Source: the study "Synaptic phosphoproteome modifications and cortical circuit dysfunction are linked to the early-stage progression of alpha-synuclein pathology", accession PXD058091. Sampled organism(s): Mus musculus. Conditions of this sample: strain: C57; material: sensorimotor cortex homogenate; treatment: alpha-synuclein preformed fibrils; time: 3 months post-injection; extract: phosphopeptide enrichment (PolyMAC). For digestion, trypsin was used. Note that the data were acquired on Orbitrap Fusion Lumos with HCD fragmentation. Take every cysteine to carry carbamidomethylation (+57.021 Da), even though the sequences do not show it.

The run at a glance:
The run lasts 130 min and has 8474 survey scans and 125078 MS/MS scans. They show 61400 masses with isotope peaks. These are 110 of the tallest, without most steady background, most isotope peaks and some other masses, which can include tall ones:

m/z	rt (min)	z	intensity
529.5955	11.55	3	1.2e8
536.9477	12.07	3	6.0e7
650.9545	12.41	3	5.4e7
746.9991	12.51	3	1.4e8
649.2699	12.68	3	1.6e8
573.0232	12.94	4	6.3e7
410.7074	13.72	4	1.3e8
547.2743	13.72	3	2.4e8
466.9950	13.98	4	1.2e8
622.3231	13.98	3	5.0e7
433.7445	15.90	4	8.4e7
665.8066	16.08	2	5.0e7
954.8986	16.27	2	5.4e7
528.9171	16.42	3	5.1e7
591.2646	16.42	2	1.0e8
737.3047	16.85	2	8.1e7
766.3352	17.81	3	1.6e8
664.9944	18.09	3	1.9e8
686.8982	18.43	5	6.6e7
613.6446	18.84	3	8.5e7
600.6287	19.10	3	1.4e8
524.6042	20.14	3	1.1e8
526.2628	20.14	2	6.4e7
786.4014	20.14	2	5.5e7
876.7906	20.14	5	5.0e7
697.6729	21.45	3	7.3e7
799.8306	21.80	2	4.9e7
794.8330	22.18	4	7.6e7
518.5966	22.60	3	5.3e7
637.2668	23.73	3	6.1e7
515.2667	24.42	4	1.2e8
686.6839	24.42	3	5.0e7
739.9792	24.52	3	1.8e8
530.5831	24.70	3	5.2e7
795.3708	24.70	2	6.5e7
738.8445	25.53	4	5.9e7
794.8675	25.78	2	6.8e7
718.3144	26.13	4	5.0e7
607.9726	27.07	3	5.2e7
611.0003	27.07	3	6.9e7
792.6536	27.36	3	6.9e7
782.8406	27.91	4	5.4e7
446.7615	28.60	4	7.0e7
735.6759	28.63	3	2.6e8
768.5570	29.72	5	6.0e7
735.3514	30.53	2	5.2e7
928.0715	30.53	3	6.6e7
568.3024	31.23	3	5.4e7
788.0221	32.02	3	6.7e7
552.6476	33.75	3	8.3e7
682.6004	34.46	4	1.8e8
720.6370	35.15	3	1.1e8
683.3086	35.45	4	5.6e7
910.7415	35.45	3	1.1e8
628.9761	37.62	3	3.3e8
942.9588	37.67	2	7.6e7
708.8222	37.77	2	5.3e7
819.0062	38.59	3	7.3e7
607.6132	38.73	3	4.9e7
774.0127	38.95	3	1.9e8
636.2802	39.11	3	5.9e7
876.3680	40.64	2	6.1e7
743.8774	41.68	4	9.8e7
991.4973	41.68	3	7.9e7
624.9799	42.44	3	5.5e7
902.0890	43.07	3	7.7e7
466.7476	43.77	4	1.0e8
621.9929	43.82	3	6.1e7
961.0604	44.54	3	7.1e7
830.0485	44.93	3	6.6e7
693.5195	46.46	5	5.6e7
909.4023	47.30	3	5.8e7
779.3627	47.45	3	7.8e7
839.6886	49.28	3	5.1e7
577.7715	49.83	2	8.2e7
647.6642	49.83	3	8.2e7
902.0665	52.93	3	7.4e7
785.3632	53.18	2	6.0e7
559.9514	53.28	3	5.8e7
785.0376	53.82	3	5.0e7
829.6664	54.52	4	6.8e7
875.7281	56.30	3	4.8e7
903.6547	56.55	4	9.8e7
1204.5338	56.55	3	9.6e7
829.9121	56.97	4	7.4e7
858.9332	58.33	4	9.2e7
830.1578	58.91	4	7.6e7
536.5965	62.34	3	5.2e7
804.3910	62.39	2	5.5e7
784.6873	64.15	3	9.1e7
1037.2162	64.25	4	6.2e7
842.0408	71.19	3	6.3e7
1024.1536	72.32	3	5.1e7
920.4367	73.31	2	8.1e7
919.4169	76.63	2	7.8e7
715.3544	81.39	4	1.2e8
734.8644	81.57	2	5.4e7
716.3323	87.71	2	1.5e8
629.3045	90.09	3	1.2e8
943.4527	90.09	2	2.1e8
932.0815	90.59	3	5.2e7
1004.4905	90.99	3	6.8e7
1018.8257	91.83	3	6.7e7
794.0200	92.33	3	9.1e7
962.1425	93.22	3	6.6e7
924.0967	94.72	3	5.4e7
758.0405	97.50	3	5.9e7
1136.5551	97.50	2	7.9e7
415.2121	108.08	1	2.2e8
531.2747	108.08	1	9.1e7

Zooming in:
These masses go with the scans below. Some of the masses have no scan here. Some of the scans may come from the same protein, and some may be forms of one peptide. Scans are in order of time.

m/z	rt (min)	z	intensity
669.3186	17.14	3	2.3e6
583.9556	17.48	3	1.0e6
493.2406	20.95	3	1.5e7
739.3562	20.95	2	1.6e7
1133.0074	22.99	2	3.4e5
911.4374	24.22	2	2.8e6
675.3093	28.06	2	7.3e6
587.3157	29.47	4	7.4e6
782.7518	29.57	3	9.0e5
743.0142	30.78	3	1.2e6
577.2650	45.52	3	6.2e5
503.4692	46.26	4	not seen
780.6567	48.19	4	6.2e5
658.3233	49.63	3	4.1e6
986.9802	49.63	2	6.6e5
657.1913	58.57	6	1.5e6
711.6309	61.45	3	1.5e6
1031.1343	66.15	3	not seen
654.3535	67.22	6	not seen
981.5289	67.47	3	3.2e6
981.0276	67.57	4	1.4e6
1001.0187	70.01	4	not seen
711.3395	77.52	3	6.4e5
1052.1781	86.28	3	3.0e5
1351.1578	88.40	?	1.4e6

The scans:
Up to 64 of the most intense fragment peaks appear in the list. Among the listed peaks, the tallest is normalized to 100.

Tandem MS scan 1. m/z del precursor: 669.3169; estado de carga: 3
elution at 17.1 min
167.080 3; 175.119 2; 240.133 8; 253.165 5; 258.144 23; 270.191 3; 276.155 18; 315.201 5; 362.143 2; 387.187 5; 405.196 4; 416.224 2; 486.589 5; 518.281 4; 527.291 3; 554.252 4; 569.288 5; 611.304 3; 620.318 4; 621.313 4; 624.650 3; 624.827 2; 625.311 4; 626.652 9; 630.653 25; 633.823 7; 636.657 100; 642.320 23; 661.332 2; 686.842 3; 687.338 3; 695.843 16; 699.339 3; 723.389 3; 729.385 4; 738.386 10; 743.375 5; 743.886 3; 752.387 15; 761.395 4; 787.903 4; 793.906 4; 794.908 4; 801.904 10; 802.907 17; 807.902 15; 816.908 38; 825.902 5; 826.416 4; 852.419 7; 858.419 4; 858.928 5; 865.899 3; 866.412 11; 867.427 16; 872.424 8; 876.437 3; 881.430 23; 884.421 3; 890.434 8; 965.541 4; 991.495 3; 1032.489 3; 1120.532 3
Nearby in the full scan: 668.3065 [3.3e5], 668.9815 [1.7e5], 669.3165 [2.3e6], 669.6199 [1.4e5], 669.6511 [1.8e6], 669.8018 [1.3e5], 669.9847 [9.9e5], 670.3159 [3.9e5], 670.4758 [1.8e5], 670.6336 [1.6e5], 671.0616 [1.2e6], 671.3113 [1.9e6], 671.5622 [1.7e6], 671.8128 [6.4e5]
Labelled peaks: {"636.657": "precursor-H3PO4(3+)", "816.908": "b15-H3PO4(2+)", "258.144": "y2-H2O", "881.430": "b16-H3PO4(2+)", "642.320": "b5", "276.155": "y2", "695.843": "b13-H3PO4(2+)", "752.387": "b14-H3PO4(2+)", "866.412": "b8-H2O", "633.823": "y12-H3PO4(2+)", "253.165": "b2-NH3", "387.187": "y3-H2O", "569.288": "b10(2+)", "518.281": "y4", "405.196": "y3", "270.191": "b2", "527.291": "b4", "865.899": "b15(2+)", "884.421": "b8", "699.339": "b6", "661.332": "b12(2+)"}
Leading candidate: IRQEDGQGPRPSS(ph)IEEK, 90% or IRQEDGQGPRPS(ph)SIEEK, 10%

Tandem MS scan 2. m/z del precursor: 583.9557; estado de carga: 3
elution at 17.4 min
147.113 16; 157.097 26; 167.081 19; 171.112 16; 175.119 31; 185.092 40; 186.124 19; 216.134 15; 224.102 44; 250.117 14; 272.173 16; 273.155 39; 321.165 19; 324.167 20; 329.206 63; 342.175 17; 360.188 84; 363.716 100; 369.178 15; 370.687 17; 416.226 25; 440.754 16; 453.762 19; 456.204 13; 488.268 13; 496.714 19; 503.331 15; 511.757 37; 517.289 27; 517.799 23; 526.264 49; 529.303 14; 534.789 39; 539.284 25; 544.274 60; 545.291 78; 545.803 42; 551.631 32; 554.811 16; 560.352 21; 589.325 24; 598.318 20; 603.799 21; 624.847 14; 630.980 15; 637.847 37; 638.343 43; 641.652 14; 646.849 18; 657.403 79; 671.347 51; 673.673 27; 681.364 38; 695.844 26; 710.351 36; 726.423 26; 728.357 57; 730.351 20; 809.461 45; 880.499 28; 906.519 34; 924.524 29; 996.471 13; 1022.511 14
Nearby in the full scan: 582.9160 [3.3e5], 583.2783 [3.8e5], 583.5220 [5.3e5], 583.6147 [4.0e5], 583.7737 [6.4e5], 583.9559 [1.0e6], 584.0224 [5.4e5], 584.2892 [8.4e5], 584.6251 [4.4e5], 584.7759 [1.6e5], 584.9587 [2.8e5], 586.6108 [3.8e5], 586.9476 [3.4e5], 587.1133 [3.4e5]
Labelled peaks: {"363.716": "y7-H3PO4(2+)", "360.188": "b4", "657.403": "y6", "329.206": "y6(2+)", "544.274": "b6", "728.357": "b8", "526.264": "b6-H2O", "185.092": "int SP", "273.155": "b3", "511.757": "y9(2+)", "710.351": "b8-H2O", "924.524": "y9-H3PO4", "726.423": "y7-H3PO4", "695.844": "y13(2+)", "157.097": "int SP-CO", "560.352": "y5", "603.799": "y11(2+)", "730.351": "y14-H2O(2+)", "598.318": "y12-H3PO4(2+)", "186.124": "int GK", "167.081": "int SP-H2O", "321.165": "b7(2+)", "646.849": "y13-H3PO4(2+)", "342.175": "b4-H2O", "147.113": "y1", "554.811": "y11-H3PO4(2+)", "369.178": "int SPSP", "216.134": "int KS", "503.331": "y4", "1022.511": "y9"}
Leading candidate: SGKSPSPSPTS(ph)PGSLRK, 99%

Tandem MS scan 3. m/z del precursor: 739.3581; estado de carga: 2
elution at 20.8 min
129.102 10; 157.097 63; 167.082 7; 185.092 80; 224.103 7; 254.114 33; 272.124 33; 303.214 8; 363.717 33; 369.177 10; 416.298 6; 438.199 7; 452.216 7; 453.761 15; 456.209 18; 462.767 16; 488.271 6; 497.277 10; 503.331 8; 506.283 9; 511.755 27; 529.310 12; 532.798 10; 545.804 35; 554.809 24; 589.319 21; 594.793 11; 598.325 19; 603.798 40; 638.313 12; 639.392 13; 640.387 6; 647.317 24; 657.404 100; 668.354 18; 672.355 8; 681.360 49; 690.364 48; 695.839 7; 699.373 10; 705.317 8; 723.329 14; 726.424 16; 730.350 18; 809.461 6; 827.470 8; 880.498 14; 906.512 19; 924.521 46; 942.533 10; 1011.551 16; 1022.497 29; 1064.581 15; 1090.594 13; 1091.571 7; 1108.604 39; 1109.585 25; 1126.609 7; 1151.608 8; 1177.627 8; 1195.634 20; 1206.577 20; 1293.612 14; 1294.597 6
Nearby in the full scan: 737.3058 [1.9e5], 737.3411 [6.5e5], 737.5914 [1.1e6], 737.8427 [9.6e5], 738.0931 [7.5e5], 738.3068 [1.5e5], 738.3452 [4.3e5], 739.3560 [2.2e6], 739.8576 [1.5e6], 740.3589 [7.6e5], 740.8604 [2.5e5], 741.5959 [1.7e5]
Compared with scan 2, this peptide measures about 272.14 Da lighter. Recurring here: that scan's y4, y6, y9, y9(2+), y11(2+) and y13(2+). Moved by the same mass: scan 2's b6 to 272.124 (b3 here), b8 to 456.209 (b5 here).
Labelled peaks: {"657.404": "y6", "185.092": "b2", "157.097": "a2", "690.364": "precursor-H3PO4(2+)", "924.521": "y9-H3PO4", "603.798": "y11(2+)", "1108.604": "y11-H3PO4", "254.114": "b3-H2O", "363.717": "y7-H3PO4(2+)", "272.124": "b3", "1022.497": "y9", "511.755": "y9(2+)", "554.809": "y11-H3PO4(2+)", "647.317": "y12(2+)", "1195.634": "y12-H3PO4", "598.325": "y12-H3PO4(2+)", "730.350": "precursor-H2O(2+)", "456.209": "b5", "1011.551": "y10-H3PO4", "462.767": "y9-H3PO4(2+)", "726.424": "y7-H3PO4", "1293.612": "y12", "723.329": "b8-H3PO4", "639.392": "y6-H2O", "638.313": "y12-H2O(2+)", "594.793": "y11-H2O(2+)", "129.102": "y1-H2O", "369.177": "b4", "506.283": "y10-H3PO4(2+)", "503.331": "y4", "827.470": "y8-H3PO4", "303.214": "y2", "695.839": "y13(2+)", "438.199": "b5-H2O", "167.082": "b2-H2O", "416.298": "y3"}
Leading candidate: SPSPSPTS(ph)PGSLRK, 99%

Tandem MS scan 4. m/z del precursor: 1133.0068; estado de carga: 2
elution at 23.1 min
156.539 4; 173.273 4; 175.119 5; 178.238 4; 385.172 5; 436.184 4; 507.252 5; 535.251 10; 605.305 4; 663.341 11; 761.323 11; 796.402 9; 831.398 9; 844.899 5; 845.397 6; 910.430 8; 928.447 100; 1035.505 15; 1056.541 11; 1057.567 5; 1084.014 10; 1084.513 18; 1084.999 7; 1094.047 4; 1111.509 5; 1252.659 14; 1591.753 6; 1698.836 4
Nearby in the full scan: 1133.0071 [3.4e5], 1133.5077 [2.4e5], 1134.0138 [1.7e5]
Labelled peaks: {"928.447": "y10", "1084.513": "precursor-H3PO4(2+) iso1", "1252.659": "y13", "1056.541": "y11", "1084.014": "precursor-H3PO4(2+)", "831.398": "y9", "910.430": "y10-H2O", "845.397": "y17(2+) iso1", "175.119": "y1", "1111.509": "b12-H3PO4", "385.172": "b4-H2O", "844.899": "y17(2+)", "605.305": "y7"}
Leading candidate: SVSESSPGDS(ph)PVKPPEGSSGAAR, 70% or SVSESS(ph)PGDSPVKPPEGSSGAAR, 5%

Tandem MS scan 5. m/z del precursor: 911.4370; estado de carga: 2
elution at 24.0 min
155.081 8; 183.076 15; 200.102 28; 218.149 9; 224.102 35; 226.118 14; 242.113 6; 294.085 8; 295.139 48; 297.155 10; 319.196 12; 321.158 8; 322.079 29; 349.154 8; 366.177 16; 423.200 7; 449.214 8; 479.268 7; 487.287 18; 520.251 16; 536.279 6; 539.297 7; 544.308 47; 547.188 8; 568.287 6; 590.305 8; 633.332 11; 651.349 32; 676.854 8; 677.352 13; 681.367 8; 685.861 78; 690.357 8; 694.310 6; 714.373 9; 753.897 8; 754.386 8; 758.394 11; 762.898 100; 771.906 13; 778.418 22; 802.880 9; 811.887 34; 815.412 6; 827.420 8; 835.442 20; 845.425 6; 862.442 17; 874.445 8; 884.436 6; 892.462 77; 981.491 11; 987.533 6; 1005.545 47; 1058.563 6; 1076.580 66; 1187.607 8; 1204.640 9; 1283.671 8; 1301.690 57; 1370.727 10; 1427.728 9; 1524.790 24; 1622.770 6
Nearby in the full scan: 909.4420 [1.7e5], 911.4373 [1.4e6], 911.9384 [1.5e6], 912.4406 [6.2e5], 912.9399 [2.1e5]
Labelled peaks: {"762.898": "y17-H3PO4(2+)", "685.861": "y15-H3PO4(2+)", "892.462": "y10", "1076.580": "y12", "1301.690": "y14", "1005.545": "y11", "544.308": "y6", "811.887": "y17(2+)", "651.349": "y14(2+)", "322.079": "int PGS(ph)", "200.102": "b2", "1524.790": "y17-H3PO4", "778.418": "y8", "835.442": "y9", "487.287": "y5", "862.442": "precursor-H3PO4(2+)", "520.251": "b6-H3PO4", "183.076": "b2-NH3", "226.118": "int QP", "319.196": "y3", "297.155": "b3", "714.373": "y16-H3PO4(2+)", "1427.728": "y16-H3PO4", "1204.640": "y13", "218.149": "y2", "1187.607": "y13-NH3", "155.081": "int PG", "1283.671": "y14-H2O", "874.445": "y10-H2O", "547.188": "int PGS(ph)PQ", "681.367": "y7", "423.200": "b5-H3PO4", "1622.770": "y17", "987.533": "y11-H2O", "1058.563": "y12-H2O"}
Leading candidate: AQPGS(ph)PQALGGPHGPATAK, 99%

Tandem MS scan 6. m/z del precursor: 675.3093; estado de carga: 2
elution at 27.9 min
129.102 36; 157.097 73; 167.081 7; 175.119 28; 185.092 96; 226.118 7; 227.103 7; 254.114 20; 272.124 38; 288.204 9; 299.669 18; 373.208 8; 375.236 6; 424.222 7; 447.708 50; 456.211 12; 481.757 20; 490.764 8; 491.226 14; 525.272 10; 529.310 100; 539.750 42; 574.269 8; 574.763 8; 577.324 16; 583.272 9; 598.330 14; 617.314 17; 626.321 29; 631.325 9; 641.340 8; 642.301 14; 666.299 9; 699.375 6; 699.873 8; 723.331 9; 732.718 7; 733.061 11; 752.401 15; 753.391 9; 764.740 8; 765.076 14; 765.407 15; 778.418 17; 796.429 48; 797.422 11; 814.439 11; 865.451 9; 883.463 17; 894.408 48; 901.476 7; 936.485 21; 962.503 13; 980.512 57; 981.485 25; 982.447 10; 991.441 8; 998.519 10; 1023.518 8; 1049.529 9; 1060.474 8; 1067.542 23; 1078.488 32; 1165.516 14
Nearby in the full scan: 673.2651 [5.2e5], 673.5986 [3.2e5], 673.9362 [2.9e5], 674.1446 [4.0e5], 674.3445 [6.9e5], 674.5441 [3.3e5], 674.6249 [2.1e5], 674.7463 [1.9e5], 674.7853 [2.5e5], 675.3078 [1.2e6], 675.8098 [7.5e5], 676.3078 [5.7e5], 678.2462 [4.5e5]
Against scan 3, this peptide measures about 128.10 Da lighter. The peaks in common include that scan's b2, b3 and b5. Moved by the same mass: that scan's y2 to 175.119 (y1 here), y3 to 288.204 (y2 here), y4 to 375.236 (y3 here), y6 to 529.310 (y5 here), y9 to 894.408 (y8 here).
Labelled peaks: {"529.310": "y5", "185.092": "b2", "157.097": "a2", "980.512": "y10-H3PO4", "447.708": "y8(2+)", "796.429": "y8-H3PO4", "894.408": "y8", "539.750": "y10(2+)", "272.124": "b3", "1078.488": "y10", "626.321": "precursor-H3PO4(2+)", "175.119": "y1", "1067.542": "y11-H3PO4", "254.114": "b3-H2O", "299.669": "y6-H3PO4(2+)", "883.463": "y9-H3PO4", "491.226": "y9(2+)", "1165.516": "y11", "598.330": "y6-H3PO4", "456.211": "b5", "583.272": "y11(2+)", "288.204": "y2", "666.299": "precursor-H2O(2+)", "723.331": "b8-H3PO4", "490.764": "y10-H3PO4(2+)", "574.269": "y11-H2O(2+)", "1060.474": "y10-H2O", "167.081": "b2-H2O", "375.236": "y3", "699.375": "y7-H3PO4"}
Leading candidate: SPSPSPTS(ph)PGSLR, 99%

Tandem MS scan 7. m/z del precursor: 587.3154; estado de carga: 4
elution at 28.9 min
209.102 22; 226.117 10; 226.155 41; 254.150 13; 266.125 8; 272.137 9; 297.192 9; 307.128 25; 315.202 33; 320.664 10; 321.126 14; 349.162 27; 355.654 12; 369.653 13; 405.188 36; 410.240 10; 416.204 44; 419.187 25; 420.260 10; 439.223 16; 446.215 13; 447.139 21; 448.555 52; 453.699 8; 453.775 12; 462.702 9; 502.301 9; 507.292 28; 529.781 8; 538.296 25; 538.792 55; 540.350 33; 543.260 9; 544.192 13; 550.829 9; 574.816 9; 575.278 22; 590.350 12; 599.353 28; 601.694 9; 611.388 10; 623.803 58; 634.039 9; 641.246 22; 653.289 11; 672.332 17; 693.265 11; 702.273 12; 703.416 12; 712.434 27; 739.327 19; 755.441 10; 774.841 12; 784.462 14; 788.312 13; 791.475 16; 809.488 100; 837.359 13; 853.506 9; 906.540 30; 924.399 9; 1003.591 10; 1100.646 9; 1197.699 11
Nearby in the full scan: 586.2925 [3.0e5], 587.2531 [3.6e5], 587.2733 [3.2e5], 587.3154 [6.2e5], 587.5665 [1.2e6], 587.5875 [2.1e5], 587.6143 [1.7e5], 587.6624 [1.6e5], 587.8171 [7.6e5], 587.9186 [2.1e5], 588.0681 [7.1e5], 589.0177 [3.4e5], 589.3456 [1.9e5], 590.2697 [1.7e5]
Labelled peaks: {"809.488": "y8", "623.803": "b12(2+)", "448.555": "b13(3+)", "416.204": "b12(3+)", "226.155": "int PK", "540.350": "y5", "315.202": "y3", "906.540": "y9", "599.353": "y12(2+)", "712.434": "y7", "349.162": "b4-H3PO4", "419.187": "b8(2+)", "209.102": "b2", "641.246": "b6", "575.278": "b11(2+)", "447.139": "b4", "672.332": "b13(2+)", "791.475": "y8-H2O", "321.126": "b6(2+)", "446.215": "b5-H3PO4", "369.653": "b7(2+)", "544.192": "b5", "837.359": "b8", "590.350": "y12-H2O(2+)", "453.775": "y9(2+)", "703.416": "y14-NH3(2+)", "1197.699": "y12", "755.441": "y15(2+)", "1003.591": "y10", "420.260": "int PKPP", "410.240": "int SPKP", "611.388": "y6", "320.664": "b7-H3PO4(2+)", "462.702": "b9(2+)", "502.301": "y10(2+)", "853.506": "y17(2+)", "272.137": "b6-H3PO4(2+)", "634.039": "y19(3+)", "550.829": "y11(2+)", "297.192": "y3-H2O", "574.816": "b12-H3PO4(2+)", "924.399": "b9", "1100.646": "y11", "601.694": "y18(3+)", "266.125": "b3", "453.699": "b9-H2O(2+)"}
Leading candidate: AHGT(ph)PPPVSPKPPPPPTAPKPAK, 99%

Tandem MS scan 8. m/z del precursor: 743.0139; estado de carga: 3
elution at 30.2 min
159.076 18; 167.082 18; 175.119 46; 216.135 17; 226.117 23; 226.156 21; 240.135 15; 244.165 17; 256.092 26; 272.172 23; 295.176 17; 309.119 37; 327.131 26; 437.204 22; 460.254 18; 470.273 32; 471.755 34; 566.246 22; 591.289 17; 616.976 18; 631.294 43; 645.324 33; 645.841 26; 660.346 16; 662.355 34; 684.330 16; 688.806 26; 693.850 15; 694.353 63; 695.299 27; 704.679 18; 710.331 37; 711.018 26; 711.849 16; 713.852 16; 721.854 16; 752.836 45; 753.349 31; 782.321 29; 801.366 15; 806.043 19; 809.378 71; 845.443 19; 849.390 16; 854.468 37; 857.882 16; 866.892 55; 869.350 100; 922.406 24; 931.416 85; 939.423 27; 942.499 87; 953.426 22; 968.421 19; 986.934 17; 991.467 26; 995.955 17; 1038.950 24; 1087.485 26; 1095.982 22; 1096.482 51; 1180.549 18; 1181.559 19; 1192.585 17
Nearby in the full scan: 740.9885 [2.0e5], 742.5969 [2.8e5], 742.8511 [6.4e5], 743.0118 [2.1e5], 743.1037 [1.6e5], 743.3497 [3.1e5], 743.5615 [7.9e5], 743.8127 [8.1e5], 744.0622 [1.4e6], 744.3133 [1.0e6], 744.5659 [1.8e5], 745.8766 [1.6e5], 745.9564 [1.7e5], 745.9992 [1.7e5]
Labelled peaks: {"942.499": "y9", "175.119": "y1", "471.755": "y9(2+)", "1087.485": "b12-NH3", "688.806": "y13-H2O(2+)", "272.172": "y2", "845.443": "y8", "1181.559": "y11 iso1", "460.254": "y4", "1180.549": "y11", "216.135": "b2"}
Leading candidate: SKSPASTSSVN(deam)GT(ph)PGSQLSTPR, 50% or SKS(ph)PASTSSVNGTPGSQLSTPR via the M+1 peak, 5%

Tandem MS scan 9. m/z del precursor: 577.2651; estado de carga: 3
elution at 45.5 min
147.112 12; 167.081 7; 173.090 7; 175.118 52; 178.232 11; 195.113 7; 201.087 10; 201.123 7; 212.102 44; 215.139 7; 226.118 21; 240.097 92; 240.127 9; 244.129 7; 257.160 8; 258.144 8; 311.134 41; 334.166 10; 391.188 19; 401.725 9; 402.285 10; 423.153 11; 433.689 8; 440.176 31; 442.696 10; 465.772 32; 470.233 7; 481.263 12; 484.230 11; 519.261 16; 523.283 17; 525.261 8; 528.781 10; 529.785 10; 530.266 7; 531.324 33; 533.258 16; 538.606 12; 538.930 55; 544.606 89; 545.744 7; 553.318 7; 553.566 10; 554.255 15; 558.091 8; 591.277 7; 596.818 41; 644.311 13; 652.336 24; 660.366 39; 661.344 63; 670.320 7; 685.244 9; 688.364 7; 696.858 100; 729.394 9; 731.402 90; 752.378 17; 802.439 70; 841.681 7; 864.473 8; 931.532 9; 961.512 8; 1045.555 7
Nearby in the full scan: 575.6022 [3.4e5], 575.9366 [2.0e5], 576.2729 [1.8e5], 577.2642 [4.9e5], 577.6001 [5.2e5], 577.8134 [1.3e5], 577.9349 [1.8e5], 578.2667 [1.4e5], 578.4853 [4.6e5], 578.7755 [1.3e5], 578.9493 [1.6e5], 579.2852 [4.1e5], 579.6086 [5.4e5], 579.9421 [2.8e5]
Labelled peaks: {"696.858": "y12(2+)", "240.097": "b2-H3PO4", "731.402": "y6", "544.606": "precursor-H3PO4(3+)", "802.439": "y7", "661.344": "y11(2+)", "175.118": "y1", "311.134": "b3-H3PO4", "596.818": "y10(2+)", "660.366": "y5", "531.324": "y4", "465.772": "y8(2+)", "440.176": "b4-H3PO4", "652.336": "y11-H2O(2+)", "523.283": "y9(2+)", "752.378": "y13-NH3(2+)", "402.285": "y3", "201.087": "int AE", "401.725": "y7(2+)", "257.160": "y4-H2O(2+)", "1045.555": "y9", "173.090": "int AE-CO", "244.129": "int DK"}
Leading candidate: (ac)-S(ph)QAEFDKAAEEVKR, 99%

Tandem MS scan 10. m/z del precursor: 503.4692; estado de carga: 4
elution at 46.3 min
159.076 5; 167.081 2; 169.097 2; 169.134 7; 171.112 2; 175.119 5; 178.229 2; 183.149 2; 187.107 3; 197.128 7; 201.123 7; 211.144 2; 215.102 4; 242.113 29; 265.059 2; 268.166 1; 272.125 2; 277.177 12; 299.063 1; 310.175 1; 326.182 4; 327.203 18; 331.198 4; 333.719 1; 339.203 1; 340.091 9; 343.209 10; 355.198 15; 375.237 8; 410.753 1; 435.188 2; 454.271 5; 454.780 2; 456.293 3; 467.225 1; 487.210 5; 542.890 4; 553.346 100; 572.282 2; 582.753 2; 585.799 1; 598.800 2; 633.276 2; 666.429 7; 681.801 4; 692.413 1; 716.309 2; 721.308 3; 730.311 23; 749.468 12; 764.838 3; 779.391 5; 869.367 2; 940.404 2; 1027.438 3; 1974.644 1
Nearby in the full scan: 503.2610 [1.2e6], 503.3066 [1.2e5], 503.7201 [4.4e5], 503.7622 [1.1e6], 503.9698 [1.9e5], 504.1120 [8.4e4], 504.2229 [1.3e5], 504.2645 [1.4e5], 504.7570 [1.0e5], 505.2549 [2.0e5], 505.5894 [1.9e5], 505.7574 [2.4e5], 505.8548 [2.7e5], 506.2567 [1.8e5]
Labelled peaks: {"175.119": "y1", "542.890": "y13(3+)", "681.801": "y11(2+)", "215.102": "b2", "1027.438": "y8", "764.838": "y13-H3PO4(2+)", "187.107": "a2", "716.309": "y12-H3PO4(2+)", "582.753": "y9(2+)", "572.282": "y4", "272.125": "b3", "633.276": "y10(2+)", "869.367": "y6", "940.404": "y7", "435.188": "y6(2+)"}
Leading candidate: VN(deam)GLPS(ph)PTHSAHCSFYR, 90%

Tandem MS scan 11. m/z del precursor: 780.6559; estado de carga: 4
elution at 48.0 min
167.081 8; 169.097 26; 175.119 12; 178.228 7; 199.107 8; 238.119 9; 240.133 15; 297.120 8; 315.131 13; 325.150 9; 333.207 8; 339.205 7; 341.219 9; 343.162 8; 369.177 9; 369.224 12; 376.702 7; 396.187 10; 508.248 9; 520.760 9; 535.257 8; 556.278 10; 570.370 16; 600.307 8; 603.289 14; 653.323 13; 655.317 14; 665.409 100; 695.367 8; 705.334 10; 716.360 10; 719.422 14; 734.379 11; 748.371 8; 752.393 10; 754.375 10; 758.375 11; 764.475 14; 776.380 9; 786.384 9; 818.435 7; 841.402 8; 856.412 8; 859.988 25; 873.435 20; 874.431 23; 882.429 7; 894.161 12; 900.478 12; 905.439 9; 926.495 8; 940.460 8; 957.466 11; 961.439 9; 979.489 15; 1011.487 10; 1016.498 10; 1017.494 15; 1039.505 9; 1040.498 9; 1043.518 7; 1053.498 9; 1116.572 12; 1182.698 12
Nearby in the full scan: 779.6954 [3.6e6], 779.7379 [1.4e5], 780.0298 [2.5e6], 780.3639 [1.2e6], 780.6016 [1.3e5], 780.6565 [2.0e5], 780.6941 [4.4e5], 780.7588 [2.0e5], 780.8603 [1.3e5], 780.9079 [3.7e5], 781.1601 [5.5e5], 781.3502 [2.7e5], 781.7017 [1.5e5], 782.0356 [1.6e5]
Labelled peaks: {"665.409": "y6", "169.097": "b2", "859.988": "y17(2+)", "764.475": "y7", "719.422": "y14(2+)", "369.224": "y3", "1182.698": "y11", "175.119": "y1", "325.150": "b4-H2O", "1053.498": "b22(2+)", "369.177": "int SSPP", "238.119": "b3-H2O", "333.207": "y6(2+)", "926.495": "y27(3+)", "343.162": "b4"}
Leading candidate: PASSPPSQSAS(ph)PVKPPSPGTPALHVPAKPPR, 50% or PASSPPSQS(ph)ASPVKPPSPGTPALHVPAKPPR, 15% or PASSPPS(ph)QSASPVKPPSPGTPALHVPAKPPR, 15% or PASS(ph)PPSQSASPVKPPSPGTPALHVPAKPPR, 5%

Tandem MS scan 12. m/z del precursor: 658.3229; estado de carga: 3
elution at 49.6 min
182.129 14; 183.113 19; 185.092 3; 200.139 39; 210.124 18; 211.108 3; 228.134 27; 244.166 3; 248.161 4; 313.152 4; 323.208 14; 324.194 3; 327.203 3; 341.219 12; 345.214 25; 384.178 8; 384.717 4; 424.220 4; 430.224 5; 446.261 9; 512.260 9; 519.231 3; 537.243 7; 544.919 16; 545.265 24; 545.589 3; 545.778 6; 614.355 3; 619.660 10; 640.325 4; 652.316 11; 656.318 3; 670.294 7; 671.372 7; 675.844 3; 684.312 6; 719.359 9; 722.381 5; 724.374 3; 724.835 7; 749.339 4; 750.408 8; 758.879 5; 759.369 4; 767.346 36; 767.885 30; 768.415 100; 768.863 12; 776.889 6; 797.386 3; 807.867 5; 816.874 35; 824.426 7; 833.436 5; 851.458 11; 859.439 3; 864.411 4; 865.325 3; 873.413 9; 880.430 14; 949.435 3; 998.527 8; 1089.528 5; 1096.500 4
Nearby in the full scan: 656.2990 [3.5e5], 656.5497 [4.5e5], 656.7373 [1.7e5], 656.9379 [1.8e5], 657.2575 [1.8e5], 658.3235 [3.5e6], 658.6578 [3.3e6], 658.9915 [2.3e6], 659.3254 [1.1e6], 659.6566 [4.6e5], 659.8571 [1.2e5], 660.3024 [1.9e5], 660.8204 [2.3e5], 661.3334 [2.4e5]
Labelled peaks: {"200.139": "a2", "816.874": "y15(2+)", "767.885": "y15-H3PO4(2+)", "228.134": "b2", "345.214": "y3", "210.124": "b2-H2O", "544.919": "y15(3+)", "323.208": "b3-H2O", "341.219": "b3", "851.458": "y8-H3PO4", "652.316": "precursor-H2O(3+)", "873.413": "y16(2+)", "719.359": "y14-H3PO4(2+)", "446.261": "y4", "750.408": "y7-H2O", "998.527": "y9-H3PO4", "537.243": "int PSGASH", "824.426": "y16-H3PO4(2+)", "671.372": "y6", "724.835": "y13(2+)", "807.867": "y15-H2O(2+)", "430.224": "b9-H2O(2+)", "722.381": "b8-H2O", "384.717": "y7(2+)", "424.220": "int PPQT", "248.161": "y2", "864.411": "y16-H2O(2+)", "1096.500": "y9", "313.152": "int PSGA", "327.203": "y3-H2O", "859.439": "b9-H2O", "324.194": "b3-NH3", "185.092": "int PS", "211.108": "b2-NH3", "675.844": "y13-H3PO4(2+)", "949.435": "y8"}
Leading candidate: QVLPSGASHFT(ph)PPQTPTK, 98%

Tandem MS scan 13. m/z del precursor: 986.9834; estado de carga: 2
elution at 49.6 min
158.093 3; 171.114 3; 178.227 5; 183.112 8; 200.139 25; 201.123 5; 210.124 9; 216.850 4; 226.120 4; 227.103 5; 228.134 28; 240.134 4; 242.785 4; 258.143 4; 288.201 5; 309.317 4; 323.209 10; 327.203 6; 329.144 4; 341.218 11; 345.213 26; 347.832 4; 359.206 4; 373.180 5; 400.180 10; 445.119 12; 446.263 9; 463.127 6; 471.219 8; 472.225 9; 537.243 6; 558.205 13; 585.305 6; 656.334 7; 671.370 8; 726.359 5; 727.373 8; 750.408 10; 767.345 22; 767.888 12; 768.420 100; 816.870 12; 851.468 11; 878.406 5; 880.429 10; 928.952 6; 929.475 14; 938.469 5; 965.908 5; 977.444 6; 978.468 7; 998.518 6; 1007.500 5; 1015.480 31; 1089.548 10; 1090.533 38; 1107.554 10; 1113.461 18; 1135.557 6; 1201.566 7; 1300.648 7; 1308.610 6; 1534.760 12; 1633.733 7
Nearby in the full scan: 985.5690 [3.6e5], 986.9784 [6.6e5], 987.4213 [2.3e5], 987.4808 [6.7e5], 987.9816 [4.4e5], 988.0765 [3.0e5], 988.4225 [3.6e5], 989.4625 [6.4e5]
Same neutral mass as scan 12, at another charge and at about the same time. The peaks in common include scan 12's b2, b3, y3, y4, y6 and y15(2+).
Labelled peaks: {"768.420": "y7", "228.134": "b2", "345.213": "y3", "200.139": "a2", "816.870": "y15(2+)", "1534.760": "y15-H3PO4", "767.888": "y15-H3PO4(2+)", "851.468": "y8-H3PO4", "341.218": "b3", "323.209": "b3-H2O", "1107.554": "b11-H3PO4", "400.180": "int PSGAS", "750.408": "y7-H2O", "210.124": "b2-H2O", "446.263": "y4", "671.370": "y6", "978.468": "precursor-NH3(2+)", "998.518": "y9-H3PO4", "327.203": "y3-H2O", "537.243": "int PSGASH", "1007.500": "b10-NH3", "226.120": "int PQ"}
Leading candidate: QVLPSGASHFT(ph)PPQTPTK, 90%

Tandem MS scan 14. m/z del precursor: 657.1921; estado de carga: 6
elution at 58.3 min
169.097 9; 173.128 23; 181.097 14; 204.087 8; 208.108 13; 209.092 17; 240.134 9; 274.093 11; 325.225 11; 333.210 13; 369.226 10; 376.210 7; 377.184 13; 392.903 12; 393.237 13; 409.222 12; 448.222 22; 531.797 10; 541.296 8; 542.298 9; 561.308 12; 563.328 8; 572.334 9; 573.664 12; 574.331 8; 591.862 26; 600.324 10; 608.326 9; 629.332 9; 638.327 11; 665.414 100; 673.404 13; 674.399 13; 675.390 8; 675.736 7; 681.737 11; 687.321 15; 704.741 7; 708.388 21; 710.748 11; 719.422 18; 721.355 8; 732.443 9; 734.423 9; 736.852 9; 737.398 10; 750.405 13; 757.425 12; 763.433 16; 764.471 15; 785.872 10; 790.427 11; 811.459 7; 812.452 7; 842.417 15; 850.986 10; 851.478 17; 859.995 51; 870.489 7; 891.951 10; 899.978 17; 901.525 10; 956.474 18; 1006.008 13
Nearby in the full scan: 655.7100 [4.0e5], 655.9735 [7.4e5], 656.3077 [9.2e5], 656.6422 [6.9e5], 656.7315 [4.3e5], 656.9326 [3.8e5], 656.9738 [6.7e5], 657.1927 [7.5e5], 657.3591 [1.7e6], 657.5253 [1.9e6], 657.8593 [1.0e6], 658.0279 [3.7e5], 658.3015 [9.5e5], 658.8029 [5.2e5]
Labelled peaks: {"665.414": "y6", "859.995": "y17(2+)", "591.862": "y11(2+)", "448.222": "b5-NH3", "719.422": "y14(2+)", "851.478": "y17-NH3(2+)", "209.092": "b2-NH3", "763.433": "y23(3+)", "764.471": "y7", "377.184": "b4-NH3", "208.108": "b2-H2O", "674.399": "b7-NH3", "673.404": "b7-H2O", "333.210": "y6(2+)", "561.308": "b6-NH3", "573.664": "y17(3+)", "710.748": "y21(3+)", "681.737": "y20(3+)", "325.225": "int PVK", "850.986": "y17-H2O(2+)", "369.226": "y3", "572.334": "b12-H3PO4(2+)", "734.423": "y22(3+)", "240.134": "int PAA", "169.097": "int PA", "811.459": "y16(2+)"}
Leading candidate: QPPAALIKPASS(ph)PPSQSASPVKPPSPGTPALHVPAKPPR, 60% or QPPAALIKPAS(ph)SPPSQSASPVKPPSPGTPALHVPAKPPR, 15% or QPPAALIKPASSPPSQSAS(ph)PVKPPSPGTPALHVPAKPPR, 10%

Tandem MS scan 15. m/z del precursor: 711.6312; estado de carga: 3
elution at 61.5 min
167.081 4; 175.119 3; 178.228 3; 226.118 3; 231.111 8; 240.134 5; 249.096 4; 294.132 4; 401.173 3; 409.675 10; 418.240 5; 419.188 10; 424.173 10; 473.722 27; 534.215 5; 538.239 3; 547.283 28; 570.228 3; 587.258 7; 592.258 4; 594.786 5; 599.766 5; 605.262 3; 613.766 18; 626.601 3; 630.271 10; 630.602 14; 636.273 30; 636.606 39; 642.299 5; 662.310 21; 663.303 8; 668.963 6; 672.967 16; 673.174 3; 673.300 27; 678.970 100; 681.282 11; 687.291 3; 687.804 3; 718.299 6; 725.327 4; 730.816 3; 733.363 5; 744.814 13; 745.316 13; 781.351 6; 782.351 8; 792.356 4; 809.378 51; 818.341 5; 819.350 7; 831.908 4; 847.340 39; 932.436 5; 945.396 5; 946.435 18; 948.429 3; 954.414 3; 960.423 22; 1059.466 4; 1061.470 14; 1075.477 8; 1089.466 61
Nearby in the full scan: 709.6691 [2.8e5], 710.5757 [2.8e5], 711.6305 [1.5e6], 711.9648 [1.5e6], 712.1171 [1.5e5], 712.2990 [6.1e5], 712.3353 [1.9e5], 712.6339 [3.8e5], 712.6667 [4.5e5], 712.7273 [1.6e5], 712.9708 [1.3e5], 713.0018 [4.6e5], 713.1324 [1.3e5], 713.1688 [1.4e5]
Labelled peaks: {"678.970": "precursor-H3PO4(3+)", "1089.466": "b9-H3PO4", "809.378": "y6", "847.340": "b7-H3PO4", "547.283": "y4", "473.722": "y7(2+)", "960.423": "b8-H3PO4", "662.310": "y5", "946.435": "y7", "613.766": "b10-H3PO4(2+)", "745.316": "b12-H3PO4(2+) iso1", "744.814": "b12-H3PO4(2+)", "424.173": "b7-H3PO4(2+)", "1075.477": "y8", "587.258": "b5-H3PO4", "718.299": "b6-H3PO4", "594.786": "y9(2+)", "418.240": "y3", "294.132": "b5-H3PO4(2+)", "792.356": "y6-NH3", "538.239": "y8(2+)"}
Leading candidate: (ac)-S(ph)FGRDMELEHFDERDK, 99%

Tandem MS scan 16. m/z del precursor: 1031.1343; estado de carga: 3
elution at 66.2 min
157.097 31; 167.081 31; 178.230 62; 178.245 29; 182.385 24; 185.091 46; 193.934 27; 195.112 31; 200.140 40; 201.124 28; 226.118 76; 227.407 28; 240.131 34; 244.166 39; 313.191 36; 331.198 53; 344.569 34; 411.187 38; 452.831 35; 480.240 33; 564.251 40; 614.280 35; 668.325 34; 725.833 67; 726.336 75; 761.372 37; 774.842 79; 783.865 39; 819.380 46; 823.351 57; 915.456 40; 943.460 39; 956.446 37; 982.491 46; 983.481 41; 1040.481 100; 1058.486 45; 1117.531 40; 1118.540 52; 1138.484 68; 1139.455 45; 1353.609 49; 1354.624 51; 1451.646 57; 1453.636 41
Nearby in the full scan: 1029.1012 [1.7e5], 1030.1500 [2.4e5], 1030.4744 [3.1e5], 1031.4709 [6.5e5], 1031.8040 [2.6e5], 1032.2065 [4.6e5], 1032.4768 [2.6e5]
Labelled peaks: {"1040.481": "y10-H2O", "726.336": "y14-H3PO4(2+) iso1", "725.833": "y14-H3PO4(2+)", "823.351": "y15(2+)", "331.198": "y3", "1118.540": "b10 iso1", "1354.624": "y13-H3PO4 iso1", "1353.609": "y13-H3PO4", "819.380": "y7", "1058.486": "y10", "1117.531": "b10", "915.456": "b8", "244.166": "y2", "411.187": "int ESPP", "313.191": "y3-H2O", "157.097": "y3-H2O(2+)"}
Leading candidate: KTPQSLEMMAIESPPPS(ph)EPAAAECQSPK, 60% or KTPQSLEMMAIESPPPSEPAAAECQS(ph)PK, 25% or KTPQSLEMMAIES(ph)PPPSEPAAAECQSPK, 10%

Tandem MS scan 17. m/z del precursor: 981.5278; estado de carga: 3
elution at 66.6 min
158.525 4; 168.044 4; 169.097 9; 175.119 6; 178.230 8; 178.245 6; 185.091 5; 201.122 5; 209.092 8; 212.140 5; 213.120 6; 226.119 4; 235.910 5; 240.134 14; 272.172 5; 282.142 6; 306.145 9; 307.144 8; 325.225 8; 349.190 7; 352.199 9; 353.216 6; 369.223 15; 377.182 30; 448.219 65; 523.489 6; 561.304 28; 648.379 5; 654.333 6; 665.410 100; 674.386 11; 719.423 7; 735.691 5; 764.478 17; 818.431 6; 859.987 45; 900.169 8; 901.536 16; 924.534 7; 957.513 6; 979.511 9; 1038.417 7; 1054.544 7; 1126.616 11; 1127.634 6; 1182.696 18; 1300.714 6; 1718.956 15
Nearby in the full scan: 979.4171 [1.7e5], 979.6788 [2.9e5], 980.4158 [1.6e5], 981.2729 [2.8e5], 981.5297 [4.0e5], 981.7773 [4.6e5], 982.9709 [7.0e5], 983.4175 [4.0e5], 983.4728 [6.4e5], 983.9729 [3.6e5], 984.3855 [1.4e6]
Labelled peaks: {"665.410": "y6", "859.987": "y17(2+)", "1182.696": "y11", "764.478": "y7", "901.536": "y8", "1718.956": "y17", "369.223": "y3", "169.097": "int PA", "352.199": "y3-NH3", "325.225": "int PVK", "719.423": "y14(2+)", "175.119": "y1", "1300.714": "y26(2+)", "282.142": "int SPP", "648.379": "y6-NH3", "272.172": "y2", "185.091": "int SP"}
Leading candidate: ASSPPSQSASPVKPPSPGTPALHVPAKPPR, 90%

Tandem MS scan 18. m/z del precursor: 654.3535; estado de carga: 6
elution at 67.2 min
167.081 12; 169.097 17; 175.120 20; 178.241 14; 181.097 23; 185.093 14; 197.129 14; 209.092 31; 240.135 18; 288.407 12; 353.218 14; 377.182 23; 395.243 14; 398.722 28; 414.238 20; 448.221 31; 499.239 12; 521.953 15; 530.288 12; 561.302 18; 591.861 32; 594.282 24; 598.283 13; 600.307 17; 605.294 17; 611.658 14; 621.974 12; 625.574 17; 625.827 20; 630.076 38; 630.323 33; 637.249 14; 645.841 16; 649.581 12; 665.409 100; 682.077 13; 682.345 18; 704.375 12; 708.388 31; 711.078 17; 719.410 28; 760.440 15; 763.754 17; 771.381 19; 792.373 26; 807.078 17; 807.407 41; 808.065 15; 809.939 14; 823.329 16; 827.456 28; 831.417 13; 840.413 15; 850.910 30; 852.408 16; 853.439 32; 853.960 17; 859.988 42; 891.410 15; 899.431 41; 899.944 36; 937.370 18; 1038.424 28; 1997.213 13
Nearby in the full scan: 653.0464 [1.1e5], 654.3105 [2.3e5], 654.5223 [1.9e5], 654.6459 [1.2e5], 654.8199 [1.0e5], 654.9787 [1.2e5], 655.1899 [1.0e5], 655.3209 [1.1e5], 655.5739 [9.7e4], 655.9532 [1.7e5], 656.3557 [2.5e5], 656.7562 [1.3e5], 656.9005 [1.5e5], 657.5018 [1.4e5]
Relative to scan 17, the neutral mass is about 978.52 Da heavier. Shared peaks include scan 17's y1, y6, y14(2+) and y17(2+).
Labelled peaks: {"665.409": "y6", "859.988": "y17(2+)", "591.861": "y11(2+)", "209.092": "b2", "448.221": "b5", "719.410": "y14(2+)", "181.097": "a2", "377.182": "b4", "175.120": "y1", "561.302": "b6", "240.135": "int PAA", "852.408": "b17-NH3(2+)", "353.218": "int PAAL"}
Leading candidate: (pyro)-QPPAALIKPASS(ph)PPSQSASPVKPPSPGTPALHVPAKPPR, 55% or (pyro)-QPPAALIKPASSPPSQSAS(ph)PVKPPSPGTPALHVPAKPPR, 15% or (pyro)-QPPAALIKPAS(ph)SPPSQSASPVKPPSPGTPALHVPAKPPR, 15%

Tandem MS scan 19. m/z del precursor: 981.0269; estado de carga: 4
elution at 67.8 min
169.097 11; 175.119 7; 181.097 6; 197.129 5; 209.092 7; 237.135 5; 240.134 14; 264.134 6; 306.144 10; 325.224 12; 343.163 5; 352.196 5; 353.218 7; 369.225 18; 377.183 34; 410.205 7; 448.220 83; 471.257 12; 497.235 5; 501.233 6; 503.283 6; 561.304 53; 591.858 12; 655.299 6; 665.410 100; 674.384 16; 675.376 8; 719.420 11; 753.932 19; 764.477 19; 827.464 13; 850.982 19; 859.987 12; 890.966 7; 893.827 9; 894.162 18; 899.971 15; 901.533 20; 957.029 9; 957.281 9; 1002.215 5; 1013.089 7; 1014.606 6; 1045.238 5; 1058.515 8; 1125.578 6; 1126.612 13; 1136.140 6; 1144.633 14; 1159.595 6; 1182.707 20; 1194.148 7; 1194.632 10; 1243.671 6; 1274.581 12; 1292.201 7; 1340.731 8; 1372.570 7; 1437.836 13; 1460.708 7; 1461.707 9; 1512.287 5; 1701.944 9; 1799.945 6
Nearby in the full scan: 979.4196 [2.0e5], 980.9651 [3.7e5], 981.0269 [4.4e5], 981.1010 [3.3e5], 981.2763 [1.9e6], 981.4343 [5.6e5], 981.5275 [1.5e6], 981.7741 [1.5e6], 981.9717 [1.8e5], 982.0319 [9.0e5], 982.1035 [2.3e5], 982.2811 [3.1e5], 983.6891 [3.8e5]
Compared with scan 17, the neutral mass is about 978.52 Da heavier. The peaks in common include scan 17's y1, y3, y6, y7, y8, y11 and y14(2+).
Labelled peaks: {"665.410": "y6", "448.220": "b5", "561.304": "b6", "377.183": "b4", "901.533": "y8", "1182.707": "y11", "753.932": "y15-H3PO4(2+)", "764.477": "y7", "850.982": "y17-H3PO4(2+)", "369.225": "y3", "674.384": "b7", "899.971": "b19(2+)", "240.134": "int PAA", "1144.633": "b12", "1126.612": "b12-H2O", "1437.836": "y14", "325.224": "int PVK", "591.858": "y11(2+)", "169.097": "int PA", "719.420": "y14(2+)", "306.144": "b3", "209.092": "b2", "890.966": "b19-H2O(2+)", "175.119": "y1", "353.218": "int PAAL", "1013.089": "y20-H3PO4(2+)", "410.205": "int PPSQ", "1799.945": "y36-NH3(2+)", "181.097": "a2", "352.196": "y3-NH3", "497.235": "int PPSQS", "197.129": "int PV", "343.163": "int PASS", "237.135": "int HV"}
Leading candidate: (pyro)-QPPAALIKPASSPPSQSASPVKPPS(ph)PGTPALHVPAKPPR, 98%
Likely co-fragmented peptide: DATNVGDEGGFAPNILENK (2+), giving b5 501.233, y4 503.283, y7 827.464, y14 1460.708

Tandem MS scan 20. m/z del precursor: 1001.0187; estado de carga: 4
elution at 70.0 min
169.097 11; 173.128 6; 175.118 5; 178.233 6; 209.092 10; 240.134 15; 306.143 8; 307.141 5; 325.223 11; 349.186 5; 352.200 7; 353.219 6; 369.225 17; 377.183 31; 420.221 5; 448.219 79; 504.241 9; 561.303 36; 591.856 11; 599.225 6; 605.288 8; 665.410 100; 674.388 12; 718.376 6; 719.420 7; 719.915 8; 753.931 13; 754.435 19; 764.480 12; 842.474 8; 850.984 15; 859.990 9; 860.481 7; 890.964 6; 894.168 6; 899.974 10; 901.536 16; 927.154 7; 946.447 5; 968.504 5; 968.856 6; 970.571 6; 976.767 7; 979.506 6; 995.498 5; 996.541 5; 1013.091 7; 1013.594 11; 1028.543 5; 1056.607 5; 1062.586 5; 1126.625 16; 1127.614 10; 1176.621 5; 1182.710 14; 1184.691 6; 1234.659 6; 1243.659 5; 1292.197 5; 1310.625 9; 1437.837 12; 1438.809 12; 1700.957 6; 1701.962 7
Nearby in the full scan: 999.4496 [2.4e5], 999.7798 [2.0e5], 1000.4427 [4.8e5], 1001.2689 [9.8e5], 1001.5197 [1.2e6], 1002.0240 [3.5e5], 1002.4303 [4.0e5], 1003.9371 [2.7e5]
Labelled peaks: {"665.410": "y6", "448.219": "b5", "561.303": "b6", "377.183": "b4", "754.435": "y15-H3PO4(2+) iso1", "369.225": "y3", "1126.625": "b12-H3PO4", "901.536": "y8", "850.984": "y17-H3PO4(2+)", "240.134": "int PAA", "1182.710": "y11", "753.931": "y15-H3PO4(2+)", "764.480": "y7", "674.388": "b7", "1437.837": "y14", "1013.594": "y20-H3PO4(2+) iso1", "325.223": "int PVK", "169.097": "int PA", "591.856": "y11(2+)", "899.974": "y17(2+)", "209.092": "b2", "306.143": "b3", "719.420": "y14(2+)", "1701.962": "y17-H3PO4 iso1", "352.200": "y3-NH3", "1013.091": "y20-H3PO4(2+)", "970.571": "b10", "353.219": "int PAAL", "890.964": "b19-H3PO4(2+)", "1700.957": "y17-H3PO4", "349.186": "a4", "175.118": "y1", "420.221": "a5", "1056.607": "y21-H3PO4(2+)"}
Leading candidate: (pyro)-QPPAALIKPASS(ph)PPSQSASPVKPPS(ph)PGTPALHVPAKPPR, 50% or (pyro)-QPPAALIKPAS(ph)SPPSQSASPVKPPS(ph)PGTPALHVPAKPPR, 15% or (pyro)-QPPAALIKPASSPPS(ph)QSASPVKPPS(ph)PGTPALHVPAKPPR, 15% or (pyro)-QPPAALIKPASSPPSQS(ph)ASPVKPPS(ph)PGTPALHVPAKPPR, 15%

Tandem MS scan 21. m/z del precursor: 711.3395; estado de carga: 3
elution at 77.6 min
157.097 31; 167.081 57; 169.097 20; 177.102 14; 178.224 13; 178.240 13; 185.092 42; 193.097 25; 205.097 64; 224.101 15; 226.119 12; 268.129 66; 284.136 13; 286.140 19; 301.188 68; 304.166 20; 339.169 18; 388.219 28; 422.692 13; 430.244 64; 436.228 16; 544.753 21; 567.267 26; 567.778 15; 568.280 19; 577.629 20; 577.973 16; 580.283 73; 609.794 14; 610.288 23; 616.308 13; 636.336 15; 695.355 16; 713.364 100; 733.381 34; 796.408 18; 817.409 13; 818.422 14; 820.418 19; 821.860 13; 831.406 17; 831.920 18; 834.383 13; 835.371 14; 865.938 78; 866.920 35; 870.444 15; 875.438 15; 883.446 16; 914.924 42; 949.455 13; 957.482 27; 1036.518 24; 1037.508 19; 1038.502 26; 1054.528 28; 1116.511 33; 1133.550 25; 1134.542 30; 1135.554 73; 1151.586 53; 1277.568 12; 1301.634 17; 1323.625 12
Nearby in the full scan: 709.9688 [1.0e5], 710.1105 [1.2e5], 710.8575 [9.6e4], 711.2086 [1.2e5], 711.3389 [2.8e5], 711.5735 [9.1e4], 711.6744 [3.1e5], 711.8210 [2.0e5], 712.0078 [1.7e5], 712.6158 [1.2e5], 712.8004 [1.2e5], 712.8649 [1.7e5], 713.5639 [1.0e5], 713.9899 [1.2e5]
Labelled peaks: {"713.364": "y6", "865.938": "y16-H3PO4(2+)", "430.244": "y3", "205.097": "b2", "1151.586": "y10", "914.924": "y16(2+)", "1054.528": "y9", "957.482": "y8", "1036.518": "y9-H2O", "610.288": "y16(3+)", "304.166": "b3", "568.280": "y10-NH3(2+) iso1", "1037.508": "y9-NH3", "796.408": "b8-H2O", "695.355": "y6-H2O", "883.446": "b9-H3PO4", "567.778": "y10-NH3(2+)", "177.102": "a2", "817.409": "y15-H3PO4(2+)", "616.308": "y5"}
Leading candidate: FGVPAEGRS(ph)PPPFPGEPWK, 99%

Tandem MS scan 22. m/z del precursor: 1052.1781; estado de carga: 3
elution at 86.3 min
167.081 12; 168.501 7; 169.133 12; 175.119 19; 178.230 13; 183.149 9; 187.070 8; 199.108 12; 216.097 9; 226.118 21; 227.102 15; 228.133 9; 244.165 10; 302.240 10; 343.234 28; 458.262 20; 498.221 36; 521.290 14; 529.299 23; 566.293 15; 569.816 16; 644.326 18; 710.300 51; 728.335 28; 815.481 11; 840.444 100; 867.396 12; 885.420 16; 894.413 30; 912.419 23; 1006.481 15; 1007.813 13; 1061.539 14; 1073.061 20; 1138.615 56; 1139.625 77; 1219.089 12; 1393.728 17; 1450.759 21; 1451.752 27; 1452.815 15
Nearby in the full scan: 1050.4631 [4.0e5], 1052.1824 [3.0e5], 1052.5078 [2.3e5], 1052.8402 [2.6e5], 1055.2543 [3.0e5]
Labelled peaks: {"1139.625": "y9 iso1", "1138.615": "y9", "728.335": "b8-H2O", "1451.752": "y13 iso1", "912.419": "b10-H3PO4", "1450.759": "y13", "175.119": "y1", "1393.728": "y12", "569.816": "y9(2+)", "521.290": "y8(2+)", "815.481": "y6", "216.097": "b3"}
Leading candidate: AGSRTGSEPS(ph)PPQGGGSLGPSAPPEEIWVLR via the M+1 peak, 35% or AGSRTGS(ph)EPSPPQGGGSLGPSAPPEEIWVLR via the M+1 peak, 35% or AGSRT(ph)GSEPSPPQGGGSLGPSAPPEEIWVLR via the M+1 peak, 10% or AGS(ph)RTGSEPSPPQGGGSLGPSAPPEEIWVLR via the M+1 peak, 5%

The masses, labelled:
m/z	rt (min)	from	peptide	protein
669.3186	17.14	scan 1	IRQEDGQGPRPSS(ph)IEEK (site uncertain)	Caskin1
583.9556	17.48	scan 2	SGKSPSPSPTS(ph)PGSLRK	Dclk1
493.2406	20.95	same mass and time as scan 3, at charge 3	SPSPSPTS(ph)PGSLRK	Dclk1
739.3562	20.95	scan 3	SPSPSPTS(ph)PGSLRK	Dclk1
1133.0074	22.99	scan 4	SVSESSPGDS(ph)PVKPPEGSSGAAR (uncertain)	Caskin1, if the peptide is right
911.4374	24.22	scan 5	AQPGS(ph)PQALGGPHGPATAK	Caskin1
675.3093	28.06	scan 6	SPSPSPTS(ph)PGSLR	Dclk1
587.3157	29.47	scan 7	AHGT(ph)PPPVSPKPPPPPTAPKPAK	Caskin1
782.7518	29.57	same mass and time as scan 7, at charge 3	AHGT(ph)PPPVSPKPPPPPTAPKPAK	Caskin1
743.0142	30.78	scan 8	SKSPASTSSVN(deam)GT(ph)PGSQLSTPR (only a guess)	Dclk1, if the peptide is right
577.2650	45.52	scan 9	(ac)-S(ph)QAEFDKAAEEVKR	Dbi
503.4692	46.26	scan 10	VN(deam)GLPS(ph)PTHSAHCSFYR	Dclk1
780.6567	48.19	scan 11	PASSPPSQSAS(ph)PVKPPSPGTPALHVPAKPPR (site uncertain)	Caskin1
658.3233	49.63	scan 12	QVLPSGASHFT(ph)PPQTPTK	Caskin1
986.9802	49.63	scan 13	QVLPSGASHFT(ph)PPQTPTK	Caskin1
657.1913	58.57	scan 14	QPPAALIKPASS(ph)PPSQSASPVKPPSPGTPALHVPAKPPR (uncertain)	Caskin1, if the peptide is right
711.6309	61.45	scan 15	(ac)-S(ph)FGRDMELEHFDERDK	Dclk1
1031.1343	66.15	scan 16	KTPQSLEMMAIESPPPS(ph)EPAAAECQSPK (site uncertain)	Caskin1
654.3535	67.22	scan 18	(pyro)-QPPAALIKPASS(ph)PPSQSASPVKPPSPGTPALHVPAKPPR (site uncertain)	Caskin1
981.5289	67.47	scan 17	ASSPPSQSASPVKPPSPGTPALHVPAKPPR	Caskin1
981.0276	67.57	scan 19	(pyro)-QPPAALIKPASSPPSQSASPVKPPS(ph)PGTPALHVPAKPPR	Caskin1
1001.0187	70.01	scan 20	(pyro)-QPPAALIKPASS(ph)PPSQSASPVKPPS(ph)PGTPALHVPAKPPR (site uncertain)	Caskin1
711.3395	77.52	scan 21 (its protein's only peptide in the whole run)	FGVPAEGRS(ph)PPPFPGEPWK	Hspb8 (rests on one peptide)
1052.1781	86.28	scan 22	AGSRTGSEPS(ph)PPQGGGSLGPSAPPEEIWVLR via the M+1 peak (site uncertain)	Caskin1
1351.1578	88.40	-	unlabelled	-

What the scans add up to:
- Scans 1, 5, 7, 11, 12, 13, 16, 17, 18, 19, 20 and 22: 9 peptides of Caskin-1 (Caskin1, Q6P9K8). These scans cover residues 349-379, 625-652, 769-805, 1265-1287, 1308-1346 and 1390-1406 of its 1431 residues. Scans 4 and 14 may belong here too.
- Scans 2, 3, 6, 10 and 15: 5 peptides of Serine/threonine-protein kinase DCLK1 (Dclk1, Q9JLM8). These scans cover residues 2-17, 27-43 and 327-343 of its 756 residues. Scan 8 may belong here too.